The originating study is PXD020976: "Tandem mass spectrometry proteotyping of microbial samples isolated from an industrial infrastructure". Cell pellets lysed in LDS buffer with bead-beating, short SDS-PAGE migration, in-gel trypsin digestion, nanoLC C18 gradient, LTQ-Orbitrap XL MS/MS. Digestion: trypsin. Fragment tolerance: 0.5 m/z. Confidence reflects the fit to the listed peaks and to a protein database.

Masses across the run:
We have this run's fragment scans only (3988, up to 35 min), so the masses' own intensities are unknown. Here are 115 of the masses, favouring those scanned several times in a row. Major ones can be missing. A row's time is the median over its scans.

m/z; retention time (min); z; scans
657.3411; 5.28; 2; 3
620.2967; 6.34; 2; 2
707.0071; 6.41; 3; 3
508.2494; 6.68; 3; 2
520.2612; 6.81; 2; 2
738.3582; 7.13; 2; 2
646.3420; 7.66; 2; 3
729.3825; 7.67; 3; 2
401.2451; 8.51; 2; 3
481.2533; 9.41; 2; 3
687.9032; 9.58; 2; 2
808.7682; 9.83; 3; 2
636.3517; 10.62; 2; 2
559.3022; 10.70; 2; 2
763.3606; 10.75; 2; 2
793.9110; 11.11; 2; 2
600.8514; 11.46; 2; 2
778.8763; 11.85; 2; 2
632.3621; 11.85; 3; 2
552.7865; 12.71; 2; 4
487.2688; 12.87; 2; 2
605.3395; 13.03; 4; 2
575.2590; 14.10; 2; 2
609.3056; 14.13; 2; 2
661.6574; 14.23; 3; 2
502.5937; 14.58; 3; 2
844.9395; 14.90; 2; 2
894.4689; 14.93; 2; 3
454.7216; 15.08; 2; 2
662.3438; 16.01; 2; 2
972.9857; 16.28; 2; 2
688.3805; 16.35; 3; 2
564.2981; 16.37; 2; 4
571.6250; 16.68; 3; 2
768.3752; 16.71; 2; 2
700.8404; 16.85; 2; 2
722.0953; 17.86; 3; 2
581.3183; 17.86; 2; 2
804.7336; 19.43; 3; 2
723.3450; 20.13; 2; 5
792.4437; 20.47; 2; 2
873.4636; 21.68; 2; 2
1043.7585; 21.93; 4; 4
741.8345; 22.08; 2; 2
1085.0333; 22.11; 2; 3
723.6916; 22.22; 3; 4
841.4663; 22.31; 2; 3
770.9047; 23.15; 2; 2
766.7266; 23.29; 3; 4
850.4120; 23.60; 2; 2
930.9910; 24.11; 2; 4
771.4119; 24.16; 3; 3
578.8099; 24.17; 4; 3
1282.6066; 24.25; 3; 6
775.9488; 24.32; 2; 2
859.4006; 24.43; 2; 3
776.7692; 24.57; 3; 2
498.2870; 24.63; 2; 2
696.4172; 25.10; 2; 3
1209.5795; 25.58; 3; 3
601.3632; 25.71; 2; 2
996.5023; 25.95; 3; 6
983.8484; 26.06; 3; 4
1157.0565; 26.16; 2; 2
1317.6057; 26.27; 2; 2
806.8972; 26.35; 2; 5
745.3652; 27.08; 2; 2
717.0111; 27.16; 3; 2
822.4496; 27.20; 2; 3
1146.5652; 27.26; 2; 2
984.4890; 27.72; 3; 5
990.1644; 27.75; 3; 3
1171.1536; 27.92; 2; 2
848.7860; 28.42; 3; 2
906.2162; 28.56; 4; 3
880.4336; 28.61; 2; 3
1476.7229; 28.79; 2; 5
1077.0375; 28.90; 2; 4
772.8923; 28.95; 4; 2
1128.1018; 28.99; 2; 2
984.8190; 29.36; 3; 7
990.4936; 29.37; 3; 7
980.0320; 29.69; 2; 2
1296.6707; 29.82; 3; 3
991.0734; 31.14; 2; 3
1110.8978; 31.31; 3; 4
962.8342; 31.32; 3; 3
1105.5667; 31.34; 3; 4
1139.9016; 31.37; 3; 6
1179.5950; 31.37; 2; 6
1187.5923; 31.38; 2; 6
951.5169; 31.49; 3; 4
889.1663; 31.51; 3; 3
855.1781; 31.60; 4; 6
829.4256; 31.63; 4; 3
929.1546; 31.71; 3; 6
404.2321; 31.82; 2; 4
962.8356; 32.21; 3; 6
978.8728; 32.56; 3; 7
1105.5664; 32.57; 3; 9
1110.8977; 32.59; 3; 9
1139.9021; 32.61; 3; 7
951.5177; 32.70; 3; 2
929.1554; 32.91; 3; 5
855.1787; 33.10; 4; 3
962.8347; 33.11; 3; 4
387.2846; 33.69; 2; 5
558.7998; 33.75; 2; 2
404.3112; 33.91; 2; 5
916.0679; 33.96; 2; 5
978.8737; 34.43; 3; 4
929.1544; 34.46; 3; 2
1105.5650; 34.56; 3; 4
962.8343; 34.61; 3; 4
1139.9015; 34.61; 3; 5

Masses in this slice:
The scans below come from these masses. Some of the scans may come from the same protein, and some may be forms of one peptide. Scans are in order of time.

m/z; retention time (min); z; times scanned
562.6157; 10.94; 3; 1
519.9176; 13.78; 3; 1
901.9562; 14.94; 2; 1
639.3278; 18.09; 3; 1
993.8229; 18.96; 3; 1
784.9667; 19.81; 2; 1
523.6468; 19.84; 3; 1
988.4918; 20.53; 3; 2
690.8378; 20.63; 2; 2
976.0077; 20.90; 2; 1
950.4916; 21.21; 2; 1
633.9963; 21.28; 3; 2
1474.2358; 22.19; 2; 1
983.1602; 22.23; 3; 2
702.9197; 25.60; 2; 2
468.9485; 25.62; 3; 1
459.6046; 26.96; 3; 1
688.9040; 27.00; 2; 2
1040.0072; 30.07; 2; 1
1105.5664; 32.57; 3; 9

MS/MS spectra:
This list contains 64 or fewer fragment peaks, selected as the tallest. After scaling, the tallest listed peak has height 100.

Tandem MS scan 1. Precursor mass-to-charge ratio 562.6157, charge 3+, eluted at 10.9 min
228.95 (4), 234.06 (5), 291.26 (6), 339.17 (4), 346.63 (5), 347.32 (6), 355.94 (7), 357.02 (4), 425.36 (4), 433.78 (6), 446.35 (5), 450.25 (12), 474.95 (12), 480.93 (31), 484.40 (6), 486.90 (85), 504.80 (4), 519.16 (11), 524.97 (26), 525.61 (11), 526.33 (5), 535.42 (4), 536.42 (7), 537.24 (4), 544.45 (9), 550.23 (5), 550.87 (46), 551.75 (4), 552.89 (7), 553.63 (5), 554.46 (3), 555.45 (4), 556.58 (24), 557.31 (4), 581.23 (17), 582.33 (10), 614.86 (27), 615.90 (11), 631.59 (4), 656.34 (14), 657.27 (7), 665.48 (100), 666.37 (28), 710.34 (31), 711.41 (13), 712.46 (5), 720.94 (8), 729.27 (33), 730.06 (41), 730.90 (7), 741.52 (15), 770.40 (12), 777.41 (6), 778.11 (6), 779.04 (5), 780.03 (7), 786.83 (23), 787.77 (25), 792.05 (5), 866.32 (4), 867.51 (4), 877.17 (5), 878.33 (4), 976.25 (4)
Ions assigned: 228.95: b2+; 339.17: b3-H2O+; 433.78: y7++; 450.25: y3+; 484.40: y8++; 486.90: y12+++; 524.97: y13+++; 544.45: b10-H2O++; 556.58: precursor-H2O+++; 581.23: y4+; 614.86: y10++; 656.34: y11-H2O++; 665.48: y11++; 710.34: y5+; 711.41: y5+ isotope; 729.27: y12++; 770.40: b13++; 786.83: y13++; 866.32: y7+
Proposed peptide: IDKTTC[+57.0215]TGVEMFRK (secure, 99%)
Protein: Elongation factor Tu (tuf, A0A2N4TKI1, Ralstonia pickettii)

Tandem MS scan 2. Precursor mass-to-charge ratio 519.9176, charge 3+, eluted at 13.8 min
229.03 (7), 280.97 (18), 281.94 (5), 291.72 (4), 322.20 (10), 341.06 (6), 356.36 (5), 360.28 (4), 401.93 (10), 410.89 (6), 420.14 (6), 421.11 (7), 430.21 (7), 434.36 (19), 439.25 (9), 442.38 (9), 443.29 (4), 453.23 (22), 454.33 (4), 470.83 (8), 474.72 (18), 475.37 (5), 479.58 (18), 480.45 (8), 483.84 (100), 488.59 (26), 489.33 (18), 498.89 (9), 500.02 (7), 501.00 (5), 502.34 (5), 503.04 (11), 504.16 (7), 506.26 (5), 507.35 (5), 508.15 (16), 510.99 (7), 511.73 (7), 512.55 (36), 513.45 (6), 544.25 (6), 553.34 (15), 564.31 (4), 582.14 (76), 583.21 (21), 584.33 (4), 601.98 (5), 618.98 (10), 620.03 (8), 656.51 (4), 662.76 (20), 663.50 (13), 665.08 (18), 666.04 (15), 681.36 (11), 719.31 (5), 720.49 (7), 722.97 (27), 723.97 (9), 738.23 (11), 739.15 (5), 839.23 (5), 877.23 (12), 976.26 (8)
Against scan 1, this peptide measures about 128.09 Da lighter. Recurring here: that scan's b2+. Shifted by that mass, divided by the ion's charge: that scan's y3+ to 322.20 (y2+ here), y4+ to 453.23 (y3+ here), y5+ to 582.14 (y4+ here), y7+ to 738.23 (y6+ here), y8++ to 420.14 (y7++ here).
Ions assigned: 229.03: b2+; 322.20: y2+; 360.28: b6++; 410.89: b7++; 420.14: y7++; 439.25: b8++; 453.23: y3+; 454.33: y3+ isotope; 488.59: b9++; 553.34: b10++; 582.14: y4+; 583.21: y4+ isotope; 618.98: b11++; 665.08: y11++; 681.36: y5+; 719.31: b6+; 722.97: y12++; 738.23: y6+; 739.15: y6+ isotope; 839.23: y7+; 877.23: b8+
Proposed peptide: IDKTTC[+57.0215]TGVEMFR (secure, 99%)
Protein: Elongation factor Tu (tuf, A0A2N4TKI1, Ralstonia pickettii)

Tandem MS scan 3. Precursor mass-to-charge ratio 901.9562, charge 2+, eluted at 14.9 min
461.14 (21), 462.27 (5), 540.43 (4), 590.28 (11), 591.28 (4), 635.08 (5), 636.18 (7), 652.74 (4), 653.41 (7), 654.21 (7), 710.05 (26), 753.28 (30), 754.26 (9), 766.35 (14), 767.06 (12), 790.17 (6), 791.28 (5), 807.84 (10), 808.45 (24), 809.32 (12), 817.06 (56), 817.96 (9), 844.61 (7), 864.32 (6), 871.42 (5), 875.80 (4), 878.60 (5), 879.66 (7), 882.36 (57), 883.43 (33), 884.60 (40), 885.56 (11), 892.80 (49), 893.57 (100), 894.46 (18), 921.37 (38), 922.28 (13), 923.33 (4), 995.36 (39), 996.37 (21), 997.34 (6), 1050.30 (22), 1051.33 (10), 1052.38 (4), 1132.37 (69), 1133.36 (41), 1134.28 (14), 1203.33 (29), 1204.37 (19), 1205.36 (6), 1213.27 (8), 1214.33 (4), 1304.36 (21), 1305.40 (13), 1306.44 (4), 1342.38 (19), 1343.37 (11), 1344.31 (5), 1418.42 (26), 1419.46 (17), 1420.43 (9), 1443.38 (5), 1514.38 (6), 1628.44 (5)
Ions assigned: 461.14: y4+; 462.27: y4+ isotope; 590.28: y5+; 591.28: y5+ isotope; 652.74: y11++; 710.05: y12++; 753.28: y6+; 754.26: y6+ isotope; 766.35: y13++; 790.17: b8-H2O+; 808.45: b8+; 809.32: b8+ isotope; 817.06: y14++; 882.36: y7+; 883.43: y7+ isotope; 892.80: precursor-H2O++; 921.37: b9+; 922.28: b9+ isotope; 995.36: y8+; 996.37: y8+ isotope; 1050.30: b10+; 1051.33: b10+ isotope; 1132.37: y9+; 1133.36: y9+ isotope; 1203.33: y10+; 1204.37: y10+ isotope; 1213.27: b11+; 1214.33: b11+ isotope; 1304.36: y11+; 1305.40: y11+ isotope; 1342.38: b12+; 1343.37: b12+ isotope; 1418.42: y12+; 1419.46: y12+ isotope; 1443.38: b13+
Proposed peptide: GITINTAHIEYETANR (secure, 99%)
Protein: Elongation factor Tu (tuf, A0A2N4TKI1, Ralstonia pickettii)

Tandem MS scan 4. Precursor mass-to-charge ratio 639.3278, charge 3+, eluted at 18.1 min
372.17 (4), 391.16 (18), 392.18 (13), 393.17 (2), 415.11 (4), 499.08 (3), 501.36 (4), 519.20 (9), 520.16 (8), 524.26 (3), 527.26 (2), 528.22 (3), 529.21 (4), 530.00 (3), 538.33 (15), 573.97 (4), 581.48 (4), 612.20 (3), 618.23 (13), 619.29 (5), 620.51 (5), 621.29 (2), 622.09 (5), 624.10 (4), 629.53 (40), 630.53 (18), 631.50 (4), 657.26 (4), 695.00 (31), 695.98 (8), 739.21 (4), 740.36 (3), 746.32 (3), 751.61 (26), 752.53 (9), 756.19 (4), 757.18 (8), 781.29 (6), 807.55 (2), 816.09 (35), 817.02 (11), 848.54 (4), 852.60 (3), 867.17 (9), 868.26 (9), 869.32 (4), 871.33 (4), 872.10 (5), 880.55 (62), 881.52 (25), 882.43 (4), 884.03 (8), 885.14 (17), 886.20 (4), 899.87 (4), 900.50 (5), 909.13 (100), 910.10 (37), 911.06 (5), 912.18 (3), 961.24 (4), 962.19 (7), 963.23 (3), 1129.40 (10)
Ions assigned: 372.17: y3+; 415.11: b4+; 524.26: y10++; 528.22: b5+; 573.97: y11++; 629.53: b12++; 657.26: b6+; 695.00: y13++; 751.61: y14++; 816.09: y15++; 880.55: y16++; 909.13: y17++
Proposed peptide: VGEEIEIVGIAM[+15.9949]DGDKPK (secure, 99%)
Protein: Elongation factor Tu (tuf, A0A2N4TKI1, Ralstonia pickettii)

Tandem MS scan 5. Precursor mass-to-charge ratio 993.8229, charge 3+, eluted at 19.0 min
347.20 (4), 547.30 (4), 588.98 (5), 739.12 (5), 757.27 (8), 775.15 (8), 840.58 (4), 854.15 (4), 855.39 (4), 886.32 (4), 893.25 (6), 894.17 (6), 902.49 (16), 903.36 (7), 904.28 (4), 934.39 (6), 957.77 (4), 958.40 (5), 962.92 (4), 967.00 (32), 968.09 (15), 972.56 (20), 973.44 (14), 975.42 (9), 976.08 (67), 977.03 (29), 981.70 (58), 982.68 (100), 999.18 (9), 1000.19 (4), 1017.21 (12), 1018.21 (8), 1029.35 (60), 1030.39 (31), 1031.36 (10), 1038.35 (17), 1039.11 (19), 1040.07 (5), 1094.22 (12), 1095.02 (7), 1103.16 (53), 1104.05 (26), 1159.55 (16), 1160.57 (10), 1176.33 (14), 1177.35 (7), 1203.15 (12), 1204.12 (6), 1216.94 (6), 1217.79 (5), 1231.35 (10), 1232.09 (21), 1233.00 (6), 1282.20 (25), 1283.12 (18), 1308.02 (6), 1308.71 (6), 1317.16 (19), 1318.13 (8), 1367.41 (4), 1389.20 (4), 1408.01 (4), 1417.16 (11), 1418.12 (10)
Ions assigned: 347.20: y3+; 547.30: y5+; 757.27: b8-H2O+; 775.15: b8+; 886.32: b9-H2O+; 893.25: b17-H2O++; 902.49: b17++; 967.00: b18-H2O++; 976.08: b18++; 981.70: y18++; 999.18: b10-H2O+; 1000.19: b10-H2O+ isotope; 1017.21: b10+; 1018.21: b10+ isotope; 1029.35: y10+; 1030.39: y10+ isotope; 1038.35: y19++; 1103.16: y20++; 1159.55: y21++; 1176.33: y11+; 1177.35: y11+ isotope; 1203.15: y22++; 1216.94: b23++; 1232.09: y23++; 1282.20: y24++; 1308.02: b25-H2O++; 1317.16: b25++; 1367.41: b26++; 1389.20: y26++; 1408.01: b27-H2O++; 1417.16: b27++
Proposed peptide: TTDVTGSIELPADKEM[+15.9949]VM[+15.9949]PGDNVSITVK (secure, 99%)
Protein: a variant or close relative of Elongation factor Tu (tuf, A0A2N4TKI1, Ralstonia pickettii)

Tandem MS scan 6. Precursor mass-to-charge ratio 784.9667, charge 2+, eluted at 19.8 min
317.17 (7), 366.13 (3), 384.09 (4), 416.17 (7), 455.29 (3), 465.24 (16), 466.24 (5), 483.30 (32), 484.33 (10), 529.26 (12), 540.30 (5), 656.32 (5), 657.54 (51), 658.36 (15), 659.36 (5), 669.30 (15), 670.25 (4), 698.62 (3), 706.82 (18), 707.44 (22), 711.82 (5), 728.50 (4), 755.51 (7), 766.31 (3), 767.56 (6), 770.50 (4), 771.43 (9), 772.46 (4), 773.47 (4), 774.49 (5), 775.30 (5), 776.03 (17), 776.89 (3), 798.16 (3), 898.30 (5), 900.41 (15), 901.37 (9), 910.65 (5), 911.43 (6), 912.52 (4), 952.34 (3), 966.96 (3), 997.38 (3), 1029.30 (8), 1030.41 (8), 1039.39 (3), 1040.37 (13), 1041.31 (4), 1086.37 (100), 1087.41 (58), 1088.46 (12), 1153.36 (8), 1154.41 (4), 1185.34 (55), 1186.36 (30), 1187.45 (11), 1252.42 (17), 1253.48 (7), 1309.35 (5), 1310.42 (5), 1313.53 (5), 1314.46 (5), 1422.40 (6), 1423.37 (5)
Ions assigned: 317.17: y3+; 366.13: b4-H2O+; 384.09: b4+; 416.17: y4+; 455.29: a5+; 465.24: b5-H2O+; 483.30: b5+; 484.33: b5+ isotope; 529.26: y5+; 540.30: b6+; 657.54: y12++; 669.30: b7+; 670.25: b7+ isotope; 706.82: y13++; 771.43: y7+; 772.46: y7+ isotope; 776.03: precursor-H2O++; 798.16: b8+; 900.41: y8+; 901.37: y8+ isotope; 911.43: b9+; 912.52: b9+ isotope; 1029.30: y9+; 1040.37: b10+; 1041.31: b10+ isotope; 1086.37: y10+; 1087.41: y10+ isotope; 1153.36: b11+; 1154.41: b11+ isotope; 1185.34: y11+; 1186.36: y11+ isotope; 1252.42: b12+; 1253.48: b12+ isotope; 1313.53: y12+
Proposed peptide: GVVKVGEEIEIVGIK (uncertain, 50%) / GVVKVGEELEIVGIK (uncertain, 50%)
Leucine and isoleucine cannot be told apart here.
Protein: a variant or close relative of Elongation factor Tu (tuf, A0A2N4TKI1, Ralstonia pickettii)

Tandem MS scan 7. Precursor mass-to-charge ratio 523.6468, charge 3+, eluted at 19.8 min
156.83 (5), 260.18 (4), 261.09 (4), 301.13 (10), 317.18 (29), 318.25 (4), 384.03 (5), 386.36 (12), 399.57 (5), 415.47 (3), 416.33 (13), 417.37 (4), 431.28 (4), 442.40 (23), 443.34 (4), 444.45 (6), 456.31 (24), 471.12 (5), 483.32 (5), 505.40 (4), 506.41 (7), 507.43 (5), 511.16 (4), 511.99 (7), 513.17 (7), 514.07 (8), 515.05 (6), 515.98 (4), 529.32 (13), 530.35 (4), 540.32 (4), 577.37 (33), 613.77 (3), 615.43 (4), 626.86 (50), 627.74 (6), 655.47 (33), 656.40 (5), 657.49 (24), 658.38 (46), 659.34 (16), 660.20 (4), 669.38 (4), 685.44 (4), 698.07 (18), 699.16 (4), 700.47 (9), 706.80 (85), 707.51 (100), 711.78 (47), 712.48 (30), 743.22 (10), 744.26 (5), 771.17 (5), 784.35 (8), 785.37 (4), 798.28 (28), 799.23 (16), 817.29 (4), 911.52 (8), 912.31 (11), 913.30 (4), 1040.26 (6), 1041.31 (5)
Ions assigned: 260.18: y2+; 317.18: y3+; 386.36: y7++; 416.33: y4+; 417.37: y4+ isotope; 456.31: b9++; 483.32: b5+; 529.32: y5+; 530.35: y5+ isotope; 540.32: b6+; 577.37: b11++; 626.86: b12++; 655.47: b13++; 657.49: y12++; 658.38: y6+; 659.34: y6+ isotope; 669.38: b7+; 698.07: y13-H2O++; 706.80: y13++; 711.78: b14++; 798.28: b8+; 799.23: b8+ isotope; 911.52: b9+
Proposed peptide: GVVKVGEEIEIVGIK (uncertain, 50%) / GVVKVGEELEIVGIK (uncertain, 50%)
Leucine and isoleucine cannot be told apart here.
Protein: a variant or close relative of Elongation factor Tu (tuf, A0A2N4TKI1, Ralstonia pickettii)

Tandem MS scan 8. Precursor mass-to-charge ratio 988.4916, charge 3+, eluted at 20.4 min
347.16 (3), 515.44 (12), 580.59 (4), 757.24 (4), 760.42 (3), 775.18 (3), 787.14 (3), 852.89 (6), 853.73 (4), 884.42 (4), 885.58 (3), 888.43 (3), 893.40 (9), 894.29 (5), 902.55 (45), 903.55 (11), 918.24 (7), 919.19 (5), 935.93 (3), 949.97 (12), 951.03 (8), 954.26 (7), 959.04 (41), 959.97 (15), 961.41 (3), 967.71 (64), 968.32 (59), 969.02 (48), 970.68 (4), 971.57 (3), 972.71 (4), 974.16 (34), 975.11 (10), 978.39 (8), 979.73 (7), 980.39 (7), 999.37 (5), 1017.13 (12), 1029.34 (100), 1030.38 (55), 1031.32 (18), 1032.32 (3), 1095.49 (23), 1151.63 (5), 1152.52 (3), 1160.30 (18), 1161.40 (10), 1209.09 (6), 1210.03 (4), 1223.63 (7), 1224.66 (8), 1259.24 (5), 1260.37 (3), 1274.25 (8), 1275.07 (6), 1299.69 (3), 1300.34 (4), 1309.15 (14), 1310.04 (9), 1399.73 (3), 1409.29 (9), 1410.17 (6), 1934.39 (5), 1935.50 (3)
Against scan 5, this peptide measures about 15.99 Da lighter. Shared peaks include that scan's b8+, b10+, b17++, y3+ and y10+. Shifted by that mass, divided by the ion's charge: that scan's b18++ to 967.71, b23++ to 1209.09, b25++ to 1309.15, b27++ to 1409.29, y11+ to 1160.30.
Ions assigned: 347.16: y3+; 515.44: y10++; 580.59: y11++; 757.24: b8-H2O+; 760.42: y7+; 775.18: b8+; 852.89: b16++; 893.40: b17-H2O++; 902.55: b17++; 959.04: b18-H2O++; 967.71: b18++; 974.16: y18++; 999.37: b10-H2O+; 1017.13: b10+; 1029.34: y10+; 1095.49: y20++; 1151.63: y21++; 1160.30: y11+; 1161.40: y11+ isotope; 1209.09: b23++; 1223.63: y23++; 1274.25: y24++; 1300.34: b13+; 1309.15: b25++; 1409.29: b27++
Proposed peptide: TTDVTGSIELPADKEM[+15.9949]VMPGDNVSITVK (secure, 99%)
Protein: a variant or close relative of Elongation factor Tu (tuf, A0A2N4TKI1, Ralstonia pickettii)

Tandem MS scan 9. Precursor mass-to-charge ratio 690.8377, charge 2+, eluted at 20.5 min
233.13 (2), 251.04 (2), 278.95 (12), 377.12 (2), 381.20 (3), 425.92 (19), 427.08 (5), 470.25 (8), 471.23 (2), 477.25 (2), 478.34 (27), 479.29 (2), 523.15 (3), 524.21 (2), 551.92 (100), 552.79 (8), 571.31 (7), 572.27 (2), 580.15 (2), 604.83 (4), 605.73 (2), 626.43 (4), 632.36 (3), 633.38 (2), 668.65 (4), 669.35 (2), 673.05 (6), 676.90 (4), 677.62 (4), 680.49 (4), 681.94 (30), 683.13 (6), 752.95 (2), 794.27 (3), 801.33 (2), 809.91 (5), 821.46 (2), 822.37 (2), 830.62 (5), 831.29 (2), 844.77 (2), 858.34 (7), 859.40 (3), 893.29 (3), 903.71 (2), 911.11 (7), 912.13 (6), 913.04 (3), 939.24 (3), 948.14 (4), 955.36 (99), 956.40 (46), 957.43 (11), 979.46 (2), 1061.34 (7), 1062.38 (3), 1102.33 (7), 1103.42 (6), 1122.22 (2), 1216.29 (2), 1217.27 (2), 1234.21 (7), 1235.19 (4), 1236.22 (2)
Ions assigned: 251.04: a2+; 278.95: b2+; 425.92: b3+; 427.08: b3+ isotope; 470.25: y4+; 471.23: y4+ isotope; 478.34: y9++; 523.15: b4+; 551.92: y10++; 571.31: y5+; 572.27: y5+ isotope; 580.15: b5+; 681.94: precursor-H2O++; 801.33: y7+; 858.34: y8+; 859.40: y8+ isotope; 893.29: b8-H2O+; 911.11: b8+; 955.36: y9+; 956.40: y9+ isotope; 1102.33: y10+; 1216.29: b11-H2O+
Proposed peptide: YDFPGDDTPIIK (secure, 99%)
Protein: Elongation factor Tu (tuf, A0A2N4TKI1, Ralstonia pickettii)

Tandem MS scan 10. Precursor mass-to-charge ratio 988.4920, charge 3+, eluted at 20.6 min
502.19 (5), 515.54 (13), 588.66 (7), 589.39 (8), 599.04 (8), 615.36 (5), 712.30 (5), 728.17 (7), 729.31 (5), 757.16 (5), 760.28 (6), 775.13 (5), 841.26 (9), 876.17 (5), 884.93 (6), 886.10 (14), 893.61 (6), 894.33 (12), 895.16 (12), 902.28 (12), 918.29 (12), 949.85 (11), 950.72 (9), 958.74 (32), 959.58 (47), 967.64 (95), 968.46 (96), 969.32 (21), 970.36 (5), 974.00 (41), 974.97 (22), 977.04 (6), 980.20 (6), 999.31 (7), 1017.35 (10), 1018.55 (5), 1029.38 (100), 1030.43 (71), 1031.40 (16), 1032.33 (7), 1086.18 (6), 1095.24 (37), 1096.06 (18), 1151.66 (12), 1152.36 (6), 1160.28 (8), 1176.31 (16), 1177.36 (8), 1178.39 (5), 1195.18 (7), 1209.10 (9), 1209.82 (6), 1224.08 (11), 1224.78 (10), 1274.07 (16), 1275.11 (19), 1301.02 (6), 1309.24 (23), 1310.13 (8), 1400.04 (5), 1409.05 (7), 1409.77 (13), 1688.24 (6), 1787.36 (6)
The same precursor as scan 8 and at about the same time. A modification may sit on another residue here, which would move the fragments between the two sites. The peaks in common include scan 8's b27++, y10+, y10++, y18++, y20++, y21++, y23++ and y24++.
Ions assigned: 515.54: y10++; 894.33: b17++; 967.64: b18++; 974.00: y18++; 1017.35: b10+; 1029.38: y10+; 1030.43: y10+ isotope; 1086.18: y20-H2O++; 1095.24: y20++; 1151.66: y21++; 1176.31: y11+; 1177.36: y11+ isotope; 1195.18: y22++; 1209.10: b23++; 1224.08: y23++; 1274.07: y24++; 1309.24: b25++; 1409.05: b27++
Proposed peptide: TTDVTGSIELPADKEMVM[+15.9949]PGDNVSITVK (favoured, 80%) / TTDVTGSIELPADKEM[+15.9949]VMPGDNVSITVK (outside chance, 20%)
The fragments leave the site open.
Protein: a variant or close relative of Elongation factor Tu (tuf, A0A2N4TKI1, Ralstonia pickettii)

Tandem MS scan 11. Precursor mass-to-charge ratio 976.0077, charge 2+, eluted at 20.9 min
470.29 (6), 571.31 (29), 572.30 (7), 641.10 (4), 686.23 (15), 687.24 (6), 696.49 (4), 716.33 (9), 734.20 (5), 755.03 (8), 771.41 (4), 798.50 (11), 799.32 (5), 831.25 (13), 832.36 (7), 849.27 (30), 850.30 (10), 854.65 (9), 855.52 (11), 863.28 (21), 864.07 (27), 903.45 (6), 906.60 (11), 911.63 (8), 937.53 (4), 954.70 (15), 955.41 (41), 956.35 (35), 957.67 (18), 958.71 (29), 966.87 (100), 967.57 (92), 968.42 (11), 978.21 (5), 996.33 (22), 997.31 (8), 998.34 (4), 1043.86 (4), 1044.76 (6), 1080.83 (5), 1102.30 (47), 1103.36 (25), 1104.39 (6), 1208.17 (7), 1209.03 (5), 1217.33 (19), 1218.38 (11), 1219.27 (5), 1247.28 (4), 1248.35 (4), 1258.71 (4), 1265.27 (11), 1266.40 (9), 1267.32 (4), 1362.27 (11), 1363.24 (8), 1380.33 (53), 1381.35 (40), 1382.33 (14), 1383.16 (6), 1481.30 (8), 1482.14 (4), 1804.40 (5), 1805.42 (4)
Compared with scan 9, the neutral mass is about 570.34 Da heavier. Shared peaks include that scan's y4+, y9+ and y10+. Moved by the same mass: scan 9's b2+ to 849.27 (b7+ here), b3+ to 996.33 (b8+ here), b8+ to 1481.30 (b13+ here).
Ions assigned: 470.29: y4+; 571.31: y5+ or b5+; 686.23: y6+; 687.24: y6+ isotope; 716.33: b6-H2O+; 734.20: b6+; 755.03: y13++; 798.50: y14++; 831.25: b7-H2O+; 849.27: b7+; 850.30: b7+ isotope; 854.65: y15++; 911.63: y16++; 937.53: y9-H2O+; 955.41: y9+; 966.87: precursor-H2O++; 978.21: b8-H2O+; 996.33: b8+; 997.31: b8+ isotope; 1102.30: y10+; 1103.36: y10+ isotope; 1217.33: y11+; 1218.38: y11+ isotope; 1247.28: b11-H2O+; 1248.35: b11-NH3+; 1265.27: b11+; 1266.40: b11+ isotope; 1380.33: y12+ or b12+; 1481.30: b13+; 1482.14: b13+ isotope
Proposed peptide: ELLSKYDFPGDDTPIIK (secure, 99%)
Protein: Elongation factor Tu (tuf, A0A2N4TKI1, Ralstonia pickettii)

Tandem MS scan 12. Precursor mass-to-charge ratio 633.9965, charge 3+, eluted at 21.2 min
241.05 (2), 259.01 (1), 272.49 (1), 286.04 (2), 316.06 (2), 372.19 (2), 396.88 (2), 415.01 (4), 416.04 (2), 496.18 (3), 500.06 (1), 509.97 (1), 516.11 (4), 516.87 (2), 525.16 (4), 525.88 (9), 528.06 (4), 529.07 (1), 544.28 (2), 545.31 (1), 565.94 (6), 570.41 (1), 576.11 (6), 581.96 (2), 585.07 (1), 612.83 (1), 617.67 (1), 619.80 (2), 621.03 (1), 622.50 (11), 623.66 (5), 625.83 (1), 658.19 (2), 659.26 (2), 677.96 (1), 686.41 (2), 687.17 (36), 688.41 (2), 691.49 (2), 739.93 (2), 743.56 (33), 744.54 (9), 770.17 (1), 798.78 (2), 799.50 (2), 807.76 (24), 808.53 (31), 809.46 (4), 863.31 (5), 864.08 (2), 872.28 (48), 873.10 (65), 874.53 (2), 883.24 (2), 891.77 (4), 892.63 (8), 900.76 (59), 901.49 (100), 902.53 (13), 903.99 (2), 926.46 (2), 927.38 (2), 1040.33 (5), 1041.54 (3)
Compared with scan 4, this peptide measures about 15.99 Da lighter. Shared peaks include that scan's b4+ and y3+. Shifted by that mass, divided by the ion's charge: that scan's y11++ to 565.94, y13++ to 687.17, y14++ to 743.56, y15++ to 807.76, y16++ to 872.28.
Ions assigned: 286.04: b3+; 372.19: y3+; 415.01: b4+; 496.18: y14+++; 544.28: y5+; 565.94: y11++; 622.50: y12++; 687.17: y13++; 743.56: y14++; 807.76: y15++; 872.28: y16++; 900.76: y17++
Proposed peptide: VGEEIEIVGIAMDGDKPK (secure, 99%)
Protein: Elongation factor Tu (tuf, A0A2N4TKI1, Ralstonia pickettii)

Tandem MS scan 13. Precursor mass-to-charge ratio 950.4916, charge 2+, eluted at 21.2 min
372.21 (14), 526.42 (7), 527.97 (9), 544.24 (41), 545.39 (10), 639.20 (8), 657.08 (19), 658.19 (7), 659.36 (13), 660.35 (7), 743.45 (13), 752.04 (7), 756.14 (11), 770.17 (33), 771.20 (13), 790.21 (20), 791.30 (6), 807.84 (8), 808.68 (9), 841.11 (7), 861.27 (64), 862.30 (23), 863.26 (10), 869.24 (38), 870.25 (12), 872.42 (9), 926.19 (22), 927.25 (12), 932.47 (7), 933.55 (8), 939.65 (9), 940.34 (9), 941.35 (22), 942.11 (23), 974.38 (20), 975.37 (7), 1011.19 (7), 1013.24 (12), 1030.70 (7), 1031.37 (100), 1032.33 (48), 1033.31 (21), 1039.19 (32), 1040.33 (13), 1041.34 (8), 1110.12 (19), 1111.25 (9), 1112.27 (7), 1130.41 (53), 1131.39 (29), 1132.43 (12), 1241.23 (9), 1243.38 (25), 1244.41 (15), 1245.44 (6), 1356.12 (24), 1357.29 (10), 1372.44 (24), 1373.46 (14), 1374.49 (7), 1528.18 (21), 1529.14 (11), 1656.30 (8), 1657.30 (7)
Same neutral mass as scan 12, at another charge and at about the same time. The peaks in common include that scan's y3+, y5+, y14++, y15++ and y16++.
Ions assigned: 372.21: y3+; 527.97: b5+; 544.24: y5+; 545.39: y5+ isotope; 639.20: b6-H2O+; 657.08: b6+; 658.19: b6+ isotope; 659.36: y6+; 660.35: y6+ isotope; 743.45: y14++; 752.04: b7-H2O+; 770.17: b7+; 771.20: b7+ isotope; 790.21: y7+; 791.30: y7+ isotope; 807.84: y15++; 841.11: a8+; 861.27: y8+; 862.30: y8+ isotope; 869.24: b8+; 870.25: b8+ isotope; 872.42: y16++; 926.19: b9+; 927.25: b9+ isotope; 941.35: precursor-H2O++; 942.11: precursor-NH3++; 974.38: y9+; 975.37: y9+ isotope; 1013.24: y10-H2O+; 1031.37: y10+; 1032.33: y10+ isotope; 1039.19: b10+; 1040.33: b10+ isotope; 1130.41: y11+; 1131.39: y11+ isotope; 1241.23: b12+; 1243.38: y12+; 1244.41: y12+ isotope; 1372.44: y13+; 1373.46: y13+ isotope
Proposed peptide: VGEEIEIVGIAMDGDKPK (secure, 99%)
Protein: Elongation factor Tu (tuf, A0A2N4TKI1, Ralstonia pickettii)

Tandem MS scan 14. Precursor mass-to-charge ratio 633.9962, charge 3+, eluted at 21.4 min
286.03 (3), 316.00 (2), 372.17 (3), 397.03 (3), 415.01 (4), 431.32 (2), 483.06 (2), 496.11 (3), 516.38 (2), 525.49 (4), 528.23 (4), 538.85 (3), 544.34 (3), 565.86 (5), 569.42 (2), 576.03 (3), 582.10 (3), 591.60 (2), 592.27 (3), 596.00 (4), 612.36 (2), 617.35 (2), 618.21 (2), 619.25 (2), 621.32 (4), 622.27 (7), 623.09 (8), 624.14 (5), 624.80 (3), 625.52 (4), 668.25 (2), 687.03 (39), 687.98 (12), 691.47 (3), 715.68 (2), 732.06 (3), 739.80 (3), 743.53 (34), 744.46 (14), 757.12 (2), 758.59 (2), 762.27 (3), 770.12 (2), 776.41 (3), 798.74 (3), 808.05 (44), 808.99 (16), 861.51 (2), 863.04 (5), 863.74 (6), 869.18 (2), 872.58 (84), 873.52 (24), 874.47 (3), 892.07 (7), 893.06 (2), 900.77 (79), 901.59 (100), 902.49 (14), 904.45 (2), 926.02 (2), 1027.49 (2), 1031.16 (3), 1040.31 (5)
The same precursor as scan 12 and at about the same time. Shared peaks include scan 12's y3+, y5+, y11++, y13++, y14++, y15++, y16++ and y17++.
Ions assigned: 286.03: b3+; 372.17: y3+; 516.38: y10++; 528.23: b5+; 544.34: y5+; 565.86: y11++; 621.32: b12++; 687.03: y13++; 743.53: y14++; 808.05: y15++; 872.58: y16++; 900.77: y17++
Proposed peptide: VGEEIEIVGIAMDGDKPK (secure, 99%)
Protein: Elongation factor Tu (tuf, A0A2N4TKI1, Ralstonia pickettii)

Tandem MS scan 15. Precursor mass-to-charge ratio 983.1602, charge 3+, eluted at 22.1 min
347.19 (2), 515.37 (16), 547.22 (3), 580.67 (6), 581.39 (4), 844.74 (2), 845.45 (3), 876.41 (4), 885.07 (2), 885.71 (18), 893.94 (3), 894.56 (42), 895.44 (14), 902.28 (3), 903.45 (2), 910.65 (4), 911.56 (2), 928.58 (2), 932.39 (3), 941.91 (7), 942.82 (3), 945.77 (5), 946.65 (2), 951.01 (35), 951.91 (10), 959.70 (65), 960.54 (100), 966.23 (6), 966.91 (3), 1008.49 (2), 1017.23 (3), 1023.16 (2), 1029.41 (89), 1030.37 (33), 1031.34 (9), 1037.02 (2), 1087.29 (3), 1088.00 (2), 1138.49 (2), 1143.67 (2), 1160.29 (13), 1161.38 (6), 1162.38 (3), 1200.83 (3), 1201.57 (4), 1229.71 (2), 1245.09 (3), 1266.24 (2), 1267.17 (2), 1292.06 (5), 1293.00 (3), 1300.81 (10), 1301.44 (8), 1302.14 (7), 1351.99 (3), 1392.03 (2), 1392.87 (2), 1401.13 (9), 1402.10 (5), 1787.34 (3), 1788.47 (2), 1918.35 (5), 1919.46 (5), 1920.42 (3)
Compared with scan 8, this peptide measures about 15.99 Da lighter. Shared peaks include scan 8's b10+, y3+, y10+, y10++, y11+ and y11++. Moved by the same mass, divided by the ion's charge: that scan's b17++ to 894.56, b18++ to 959.70, b23++ to 1200.83, b27++ to 1401.13, y21++ to 1143.67.
Ions assigned: 347.19: y3+; 515.37: y10++; 547.22: y5+; 580.67: y11++; 876.41: a9+; 885.71: b17-H2O++ or b17-NH3++; 894.56: b17++; 932.39: y9+; 951.01: b18-H2O++; 959.70: b18++; 1008.49: b19++; 1017.23: b10+; 1029.41: y10+; 1030.37: y10+ isotope; 1143.67: y21++; 1160.29: y11+; 1161.38: y11+ isotope; 1200.83: b23++; 1266.24: y24++; 1292.06: b25-H2O++; 1300.81: b25++ or b13+; 1392.03: b27-H2O++; 1401.13: b27++
Proposed peptide: TTDVTGSIELPADKEMVMPGDNVSITVK (secure, 99%)
Protein: a variant or close relative of Elongation factor Tu (tuf, A0A2N4TKI1, Ralstonia pickettii)

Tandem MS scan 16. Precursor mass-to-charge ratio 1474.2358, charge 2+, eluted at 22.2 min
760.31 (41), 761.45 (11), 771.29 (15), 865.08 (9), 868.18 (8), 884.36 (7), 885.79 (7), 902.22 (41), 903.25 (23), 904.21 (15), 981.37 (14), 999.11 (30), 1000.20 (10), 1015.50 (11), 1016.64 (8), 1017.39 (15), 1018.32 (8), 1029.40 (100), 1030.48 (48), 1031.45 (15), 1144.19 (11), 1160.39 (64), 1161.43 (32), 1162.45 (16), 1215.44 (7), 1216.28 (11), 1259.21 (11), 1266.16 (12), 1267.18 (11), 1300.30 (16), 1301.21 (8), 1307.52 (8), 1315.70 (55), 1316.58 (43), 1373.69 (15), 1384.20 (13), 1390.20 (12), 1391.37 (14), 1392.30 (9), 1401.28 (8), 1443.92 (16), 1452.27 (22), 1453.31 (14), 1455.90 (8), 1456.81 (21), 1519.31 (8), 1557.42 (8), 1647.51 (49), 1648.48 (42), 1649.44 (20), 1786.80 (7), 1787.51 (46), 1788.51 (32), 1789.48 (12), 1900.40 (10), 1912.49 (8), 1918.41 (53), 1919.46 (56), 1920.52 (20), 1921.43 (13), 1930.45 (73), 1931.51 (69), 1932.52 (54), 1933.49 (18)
Same neutral mass as scan 15, in a different charge state and at about the same time. Shared peaks include scan 15's b10+, b27++, y10+, y11+ and y24++.
Ions assigned: 760.31: y7+; 761.45: y7+ isotope; 904.21: b9+; 1017.39: b10+; 1018.32: b10+ isotope; 1029.40: y10+; 1030.48: y10+ isotope; 1160.39: y11+; 1161.43: y11+ isotope; 1215.44: y23++; 1266.16: y24++; 1315.70: y25++; 1401.28: b27++; 1557.42: b15+; 1647.51: y15+; 1648.48: y15+ isotope
Proposed peptide: TTDVTGSIELPADKEMVMPGDNVSITVK (secure, 99%)
Protein: a variant or close relative of Elongation factor Tu (tuf, A0A2N4TKI1, Ralstonia pickettii)

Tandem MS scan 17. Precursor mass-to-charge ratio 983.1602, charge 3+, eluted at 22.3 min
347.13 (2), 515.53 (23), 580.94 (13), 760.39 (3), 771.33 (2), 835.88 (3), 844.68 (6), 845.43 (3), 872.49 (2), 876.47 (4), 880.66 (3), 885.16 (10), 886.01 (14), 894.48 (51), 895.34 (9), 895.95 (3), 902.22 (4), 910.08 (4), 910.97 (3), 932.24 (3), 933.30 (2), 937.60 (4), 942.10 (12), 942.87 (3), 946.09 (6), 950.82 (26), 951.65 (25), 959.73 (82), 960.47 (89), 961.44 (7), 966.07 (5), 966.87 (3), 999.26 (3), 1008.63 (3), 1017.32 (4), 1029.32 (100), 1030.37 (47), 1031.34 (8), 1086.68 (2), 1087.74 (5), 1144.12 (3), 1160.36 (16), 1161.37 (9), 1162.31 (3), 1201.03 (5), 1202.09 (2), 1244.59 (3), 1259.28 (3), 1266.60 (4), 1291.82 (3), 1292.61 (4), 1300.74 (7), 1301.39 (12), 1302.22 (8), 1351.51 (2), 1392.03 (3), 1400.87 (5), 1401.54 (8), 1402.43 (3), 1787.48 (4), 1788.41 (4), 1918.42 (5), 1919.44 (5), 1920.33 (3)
Same precursor as scan 15 and at about the same time. The peaks in common include that scan's b23++, b27++, y3+, y9+, y10+, y10++, y11+ and y11++.
Ions assigned: 347.13: y3+; 515.53: y10++; 580.94: y11++; 835.88: b16-H2O++; 885.16: b17-H2O++; 894.48: b17++; 932.24: y9+; 950.82: b18-H2O++; 959.73: b18++; 966.07: y18++; 1008.63: b19++; 1017.32: b10+; 1029.32: y10+; 1030.37: y10+ isotope; 1160.36: y11+; 1161.37: y11+ isotope; 1201.03: b23++; 1244.59: b24++; 1301.39: b25++; 1351.51: b26++; 1392.03: b27-H2O++; 1401.54: b27++
Proposed peptide: TTDVTGSIELPADKEMVMPGDNVSITVK (secure, 99%)
Protein: a variant or close relative of Elongation factor Tu (tuf, A0A2N4TKI1, Ralstonia pickettii)

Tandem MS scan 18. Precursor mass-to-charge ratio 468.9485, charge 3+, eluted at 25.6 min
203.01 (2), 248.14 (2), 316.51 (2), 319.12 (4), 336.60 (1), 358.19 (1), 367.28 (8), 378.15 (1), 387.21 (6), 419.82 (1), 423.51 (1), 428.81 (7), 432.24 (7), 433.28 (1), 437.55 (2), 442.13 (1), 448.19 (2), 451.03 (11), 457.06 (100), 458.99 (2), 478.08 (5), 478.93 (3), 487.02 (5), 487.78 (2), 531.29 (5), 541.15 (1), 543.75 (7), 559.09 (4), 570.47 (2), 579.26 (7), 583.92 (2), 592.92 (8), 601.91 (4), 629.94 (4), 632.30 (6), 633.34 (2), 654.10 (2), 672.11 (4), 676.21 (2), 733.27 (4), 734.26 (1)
Ions assigned: 203.01: b2+; 319.12: y3+; 367.28: y7++; 387.21: b8++; 432.24: y4+; 433.28: y4+ isotope; 451.03: y9-NH3++; 531.29: y5+; 543.75: b11++; 559.09: b6+; 579.26: b12++; 601.91: y12++; 629.94: b13++; 632.30: y6+; 633.34: y6+ isotope; 733.27: y7+; 734.26: y7+ isotope
Proposed peptide: TTLTAAITTVLATK (secure, 99%)
Protein: a variant or close relative of Elongation factor Tu (tuf, A0A2N4TKI1, Ralstonia pickettii)

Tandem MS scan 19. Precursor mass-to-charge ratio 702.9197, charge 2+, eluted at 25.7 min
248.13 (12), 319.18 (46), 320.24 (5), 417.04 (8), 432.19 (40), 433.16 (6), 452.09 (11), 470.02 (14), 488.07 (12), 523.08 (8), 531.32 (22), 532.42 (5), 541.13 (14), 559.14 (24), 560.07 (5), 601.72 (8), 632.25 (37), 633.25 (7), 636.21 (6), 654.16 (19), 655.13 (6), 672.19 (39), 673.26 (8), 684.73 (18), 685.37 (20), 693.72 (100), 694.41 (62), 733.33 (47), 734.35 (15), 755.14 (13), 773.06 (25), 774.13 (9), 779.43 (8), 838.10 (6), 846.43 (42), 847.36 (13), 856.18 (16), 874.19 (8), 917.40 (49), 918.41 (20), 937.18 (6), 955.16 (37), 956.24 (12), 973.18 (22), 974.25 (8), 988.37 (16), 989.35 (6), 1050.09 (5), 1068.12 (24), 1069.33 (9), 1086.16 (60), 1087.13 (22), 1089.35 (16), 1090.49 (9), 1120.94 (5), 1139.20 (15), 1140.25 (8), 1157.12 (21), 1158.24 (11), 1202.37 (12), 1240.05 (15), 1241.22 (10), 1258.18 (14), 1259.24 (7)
The same neutral mass as scan 18, at another charge and at about the same time. Recurring here: scan 18's b6+, y3+, y4+, y5+, y6+, y7+ and y12++.
Ions assigned: 248.13: y2+; 319.18: y3+; 417.04: b4+; 432.19: y4+; 433.16: y4+ isotope; 470.02: b5-H2O+; 488.07: b5+; 531.32: y5+; 532.42: y5+ isotope; 541.13: b6-H2O+; 559.14: b6+; 560.07: b6+ isotope; 601.72: y12++; 632.25: y6+; 633.25: y6+ isotope; 654.16: b7-H2O+; 655.13: b7-H2O+ isotope; 672.19: b7+; 673.26: b7+ isotope; 693.72: precursor-H2O++; 733.33: y7+; 734.35: y7+ isotope; 755.14: b8-H2O+; 773.06: b8+; 774.13: b8+ isotope; 846.43: y8+; 847.36: y8+ isotope; 856.18: b9-H2O+; 874.19: b9+; 917.40: y9+; 918.41: y9+ isotope; 973.18: b10+; 974.25: b10+ isotope; 988.37: y10+; 989.35: y10+ isotope; 1089.35: y11+; 1090.49: y11+ isotope; 1202.37: y12+
Proposed peptide: TTLTAAITTVLATK (secure, 99%)
Protein: a variant or close relative of Elongation factor Tu (tuf, A0A2N4TKI1, Ralstonia pickettii)

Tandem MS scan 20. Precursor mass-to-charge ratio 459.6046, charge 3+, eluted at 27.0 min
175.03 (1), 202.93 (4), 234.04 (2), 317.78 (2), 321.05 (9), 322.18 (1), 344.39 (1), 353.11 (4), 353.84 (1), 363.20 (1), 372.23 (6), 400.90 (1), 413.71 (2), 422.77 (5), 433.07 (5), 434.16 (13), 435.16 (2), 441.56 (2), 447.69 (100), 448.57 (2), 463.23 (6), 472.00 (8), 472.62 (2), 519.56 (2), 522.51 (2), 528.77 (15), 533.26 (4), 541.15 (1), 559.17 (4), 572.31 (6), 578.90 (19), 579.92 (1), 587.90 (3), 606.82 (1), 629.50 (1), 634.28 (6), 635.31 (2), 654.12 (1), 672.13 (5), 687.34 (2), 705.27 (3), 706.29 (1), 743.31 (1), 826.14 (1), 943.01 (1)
Ions assigned: 202.93: b2+; 317.78: y6++; 321.05: y3+; 353.11: y7++; 372.23: b8++; 413.71: b9-H2O++; 422.77: b9++; 434.16: y4+; 435.16: y4+ isotope; 463.23: b10-H2O++; 528.77: b11++; 533.26: y5+; 559.17: b6+; 572.31: b12++; 578.90: y12-H2O++; 587.90: y12++; 634.28: y6+; 635.31: y6+ isotope; 672.13: b7+; 687.34: y7-H2O+; 705.27: y7+; 706.29: y7+ isotope; 743.31: b8+
Proposed peptide: TTLTAAIATVLSSK (secure, 99%)
Protein: Elongation factor Tu (tuf, A0A2N4TKI1, Ralstonia pickettii)

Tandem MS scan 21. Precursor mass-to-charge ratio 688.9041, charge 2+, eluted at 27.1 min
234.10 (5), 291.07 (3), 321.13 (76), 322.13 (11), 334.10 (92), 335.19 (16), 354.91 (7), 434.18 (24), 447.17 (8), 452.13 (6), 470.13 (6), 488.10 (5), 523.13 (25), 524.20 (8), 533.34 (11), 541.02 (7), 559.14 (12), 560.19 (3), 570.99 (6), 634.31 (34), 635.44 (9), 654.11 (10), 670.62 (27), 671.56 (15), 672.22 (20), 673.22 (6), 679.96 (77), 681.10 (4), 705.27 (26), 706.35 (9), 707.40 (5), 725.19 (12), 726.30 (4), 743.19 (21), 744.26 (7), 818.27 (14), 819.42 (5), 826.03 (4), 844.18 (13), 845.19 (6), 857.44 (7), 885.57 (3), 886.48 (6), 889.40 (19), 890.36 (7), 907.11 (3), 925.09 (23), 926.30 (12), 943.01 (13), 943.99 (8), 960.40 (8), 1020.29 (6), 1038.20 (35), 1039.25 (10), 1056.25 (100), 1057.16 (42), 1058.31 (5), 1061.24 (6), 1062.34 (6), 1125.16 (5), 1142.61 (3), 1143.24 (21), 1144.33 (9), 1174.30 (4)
The same neutral mass as scan 20, in a different charge state and at about the same time. Shared peaks include that scan's b6+, b7+, b8+, y3+, y4+, y5+, y6+ and y7+.
Ions assigned: 234.10: y2+; 321.13: y3+; 434.18: y4+; 470.13: b5-H2O+; 488.10: b5+; 533.34: y5+; 541.02: b6-H2O+; 559.14: b6+; 560.19: b6+ isotope; 634.31: y6+; 635.44: y6+ isotope; 654.11: b7-H2O+; 672.22: b7+; 673.22: b7+ isotope; 679.96: precursor-H2O++; 705.27: y7+; 706.35: y7+ isotope; 725.19: b8-H2O+; 726.30: b8-H2O+ isotope; 743.19: b8+; 744.26: b8+ isotope; 818.27: y8+; 819.42: y8+ isotope; 844.18: b9+; 845.19: b9+ isotope; 889.40: y9+; 890.36: y9+ isotope; 960.40: y10+; 1056.25: b11+; 1057.16: b11+ isotope
Proposed peptide: TTLTAAIATVLSSK (secure, 99%)
Protein: Elongation factor Tu (tuf, A0A2N4TKI1, Ralstonia pickettii)

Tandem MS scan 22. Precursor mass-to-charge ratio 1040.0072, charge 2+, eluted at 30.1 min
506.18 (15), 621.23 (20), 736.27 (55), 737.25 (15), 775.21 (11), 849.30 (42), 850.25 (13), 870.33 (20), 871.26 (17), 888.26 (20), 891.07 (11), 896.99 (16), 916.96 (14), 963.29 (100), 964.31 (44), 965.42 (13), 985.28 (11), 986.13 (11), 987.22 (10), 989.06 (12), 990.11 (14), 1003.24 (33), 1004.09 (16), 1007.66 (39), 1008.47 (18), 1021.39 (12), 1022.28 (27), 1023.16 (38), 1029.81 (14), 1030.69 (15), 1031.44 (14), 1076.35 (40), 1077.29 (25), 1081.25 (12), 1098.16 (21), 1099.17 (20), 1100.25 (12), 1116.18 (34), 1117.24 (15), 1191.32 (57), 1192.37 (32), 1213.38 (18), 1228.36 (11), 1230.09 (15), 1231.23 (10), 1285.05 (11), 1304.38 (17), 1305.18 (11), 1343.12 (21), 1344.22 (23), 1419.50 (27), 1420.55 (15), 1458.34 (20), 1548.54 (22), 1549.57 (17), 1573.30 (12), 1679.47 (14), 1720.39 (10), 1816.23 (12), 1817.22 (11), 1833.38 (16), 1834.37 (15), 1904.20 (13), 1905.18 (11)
Ions assigned: 506.18: y4+; 621.23: y5+; 736.27: y6+; 737.25: y6+ isotope; 775.21: b7+; 849.30: y7+; 850.25: y7+ isotope; 870.33: b8-H2O+; 888.26: b8+; 963.29: y8+; 964.31: y8+ isotope; 985.28: b9-H2O+; 986.13: b9-NH3+; 1003.24: b9+; 1004.09: b9+ isotope; 1030.69: precursor-H2O++; 1076.35: y9+; 1077.29: y9+ isotope; 1116.18: b10+; 1117.24: b10+ isotope; 1191.32: y10+; 1192.37: y10+ isotope; 1213.38: b11-NH3+; 1304.38: y11+; 1305.18: y11+ isotope; 1419.50: y12+; 1420.55: y12+ isotope; 1458.34: b13+; 1548.54: y13+; 1549.57: y13+ isotope; 1679.47: y14+
Proposed peptide: LNATMEDLDLNLDDFIAR (secure, 99%)
Protein: Methionine--tRNA ligase (metG, A0ABM9IJK8, Ralstonia pickettii)

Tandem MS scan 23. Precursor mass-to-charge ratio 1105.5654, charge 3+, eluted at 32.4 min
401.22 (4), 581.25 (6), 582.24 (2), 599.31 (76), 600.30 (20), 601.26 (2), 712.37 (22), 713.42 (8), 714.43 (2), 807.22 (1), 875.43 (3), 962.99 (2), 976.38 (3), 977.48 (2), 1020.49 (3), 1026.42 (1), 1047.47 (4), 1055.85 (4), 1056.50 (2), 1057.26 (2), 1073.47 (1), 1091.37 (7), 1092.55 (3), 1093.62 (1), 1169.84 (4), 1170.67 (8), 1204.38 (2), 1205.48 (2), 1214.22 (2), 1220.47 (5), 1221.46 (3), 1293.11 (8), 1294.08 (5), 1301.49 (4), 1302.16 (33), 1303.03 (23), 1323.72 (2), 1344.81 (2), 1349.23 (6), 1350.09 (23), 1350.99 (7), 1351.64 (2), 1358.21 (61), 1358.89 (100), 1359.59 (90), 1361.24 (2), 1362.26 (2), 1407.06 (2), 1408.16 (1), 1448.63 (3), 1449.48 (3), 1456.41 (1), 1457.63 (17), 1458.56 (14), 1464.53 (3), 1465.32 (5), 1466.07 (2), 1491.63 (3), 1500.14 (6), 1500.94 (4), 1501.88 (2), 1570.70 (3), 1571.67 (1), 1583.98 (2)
Ions assigned: 401.22: y3+; 599.31: y5+ or b6+; 712.37: y6+; 713.42: y6+ isotope; 875.43: y7+; 976.38: y8+; 977.48: y8+ isotope; 1020.49: b20++; 1091.37: y9+; 1092.55: y9+ isotope; 1220.47: b24++; 1293.11: b25-H2O++; 1302.16: b25++; 1358.21: y25++ or b26++; 1457.63: b28++; 1570.70: b30++
Proposed peptide: LALEGDKGELGEVAIMNLADALDTYIPTPER (probable, 90%)
Protein: Elongation factor Tu (tuf, A0A2N4TKI1, Ralstonia pickettii)

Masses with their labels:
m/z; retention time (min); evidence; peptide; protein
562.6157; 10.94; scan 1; IDKTTC[+57.0215]TGVEMFRK; tuf
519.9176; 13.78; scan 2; IDKTTC[+57.0215]TGVEMFR; tuf
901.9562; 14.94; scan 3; GITINTAHIEYETANR; tuf
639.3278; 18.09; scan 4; VGEEIEIVGIAM[+15.9949]DGDKPK; tuf
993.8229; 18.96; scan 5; TTDVTGSIELPADKEM[+15.9949]VM[+15.9949]PGDNVSITVK; a variant or close relative of tuf
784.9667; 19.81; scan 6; GVVKVGEEIEIVGIK (I or L uncertain); a variant or close relative of tuf
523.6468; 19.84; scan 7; GVVKVGEEIEIVGIK (I or L uncertain); a variant or close relative of tuf
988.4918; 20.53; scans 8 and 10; TTDVTGSIELPADKEM[+15.9949]VMPGDNVSITVK; a variant or close relative of tuf
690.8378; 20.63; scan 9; YDFPGDDTPIIK; tuf
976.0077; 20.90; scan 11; ELLSKYDFPGDDTPIIK; tuf
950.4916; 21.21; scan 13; VGEEIEIVGIAMDGDKPK; tuf
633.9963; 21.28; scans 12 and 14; VGEEIEIVGIAMDGDKPK; tuf
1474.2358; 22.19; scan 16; TTDVTGSIELPADKEMVMPGDNVSITVK; a variant or close relative of tuf
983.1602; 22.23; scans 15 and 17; TTDVTGSIELPADKEMVMPGDNVSITVK; a variant or close relative of tuf
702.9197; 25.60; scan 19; TTLTAAITTVLATK; a variant or close relative of tuf
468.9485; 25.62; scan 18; TTLTAAITTVLATK; a variant or close relative of tuf
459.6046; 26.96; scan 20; TTLTAAIATVLSSK; tuf
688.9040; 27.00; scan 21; TTLTAAIATVLSSK; tuf
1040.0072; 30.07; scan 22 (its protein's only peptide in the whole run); LNATMEDLDLNLDDFIAR; metG (rests on one peptide)
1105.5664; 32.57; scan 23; LALEGDKGELGEVAIMNLADALDTYIPTPER; tuf

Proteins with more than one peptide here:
- Scans 1, 2, 3, 4, 5, 6, 7, 8, 9, 10, 11, 12, 13, 14, 15, 16, 17, 18, 19, 20, 21 and 23: 11 peptides of Elongation factor Tu (tuf, A0A2N4TKI1, Ralstonia pickettii) or of its close relatives.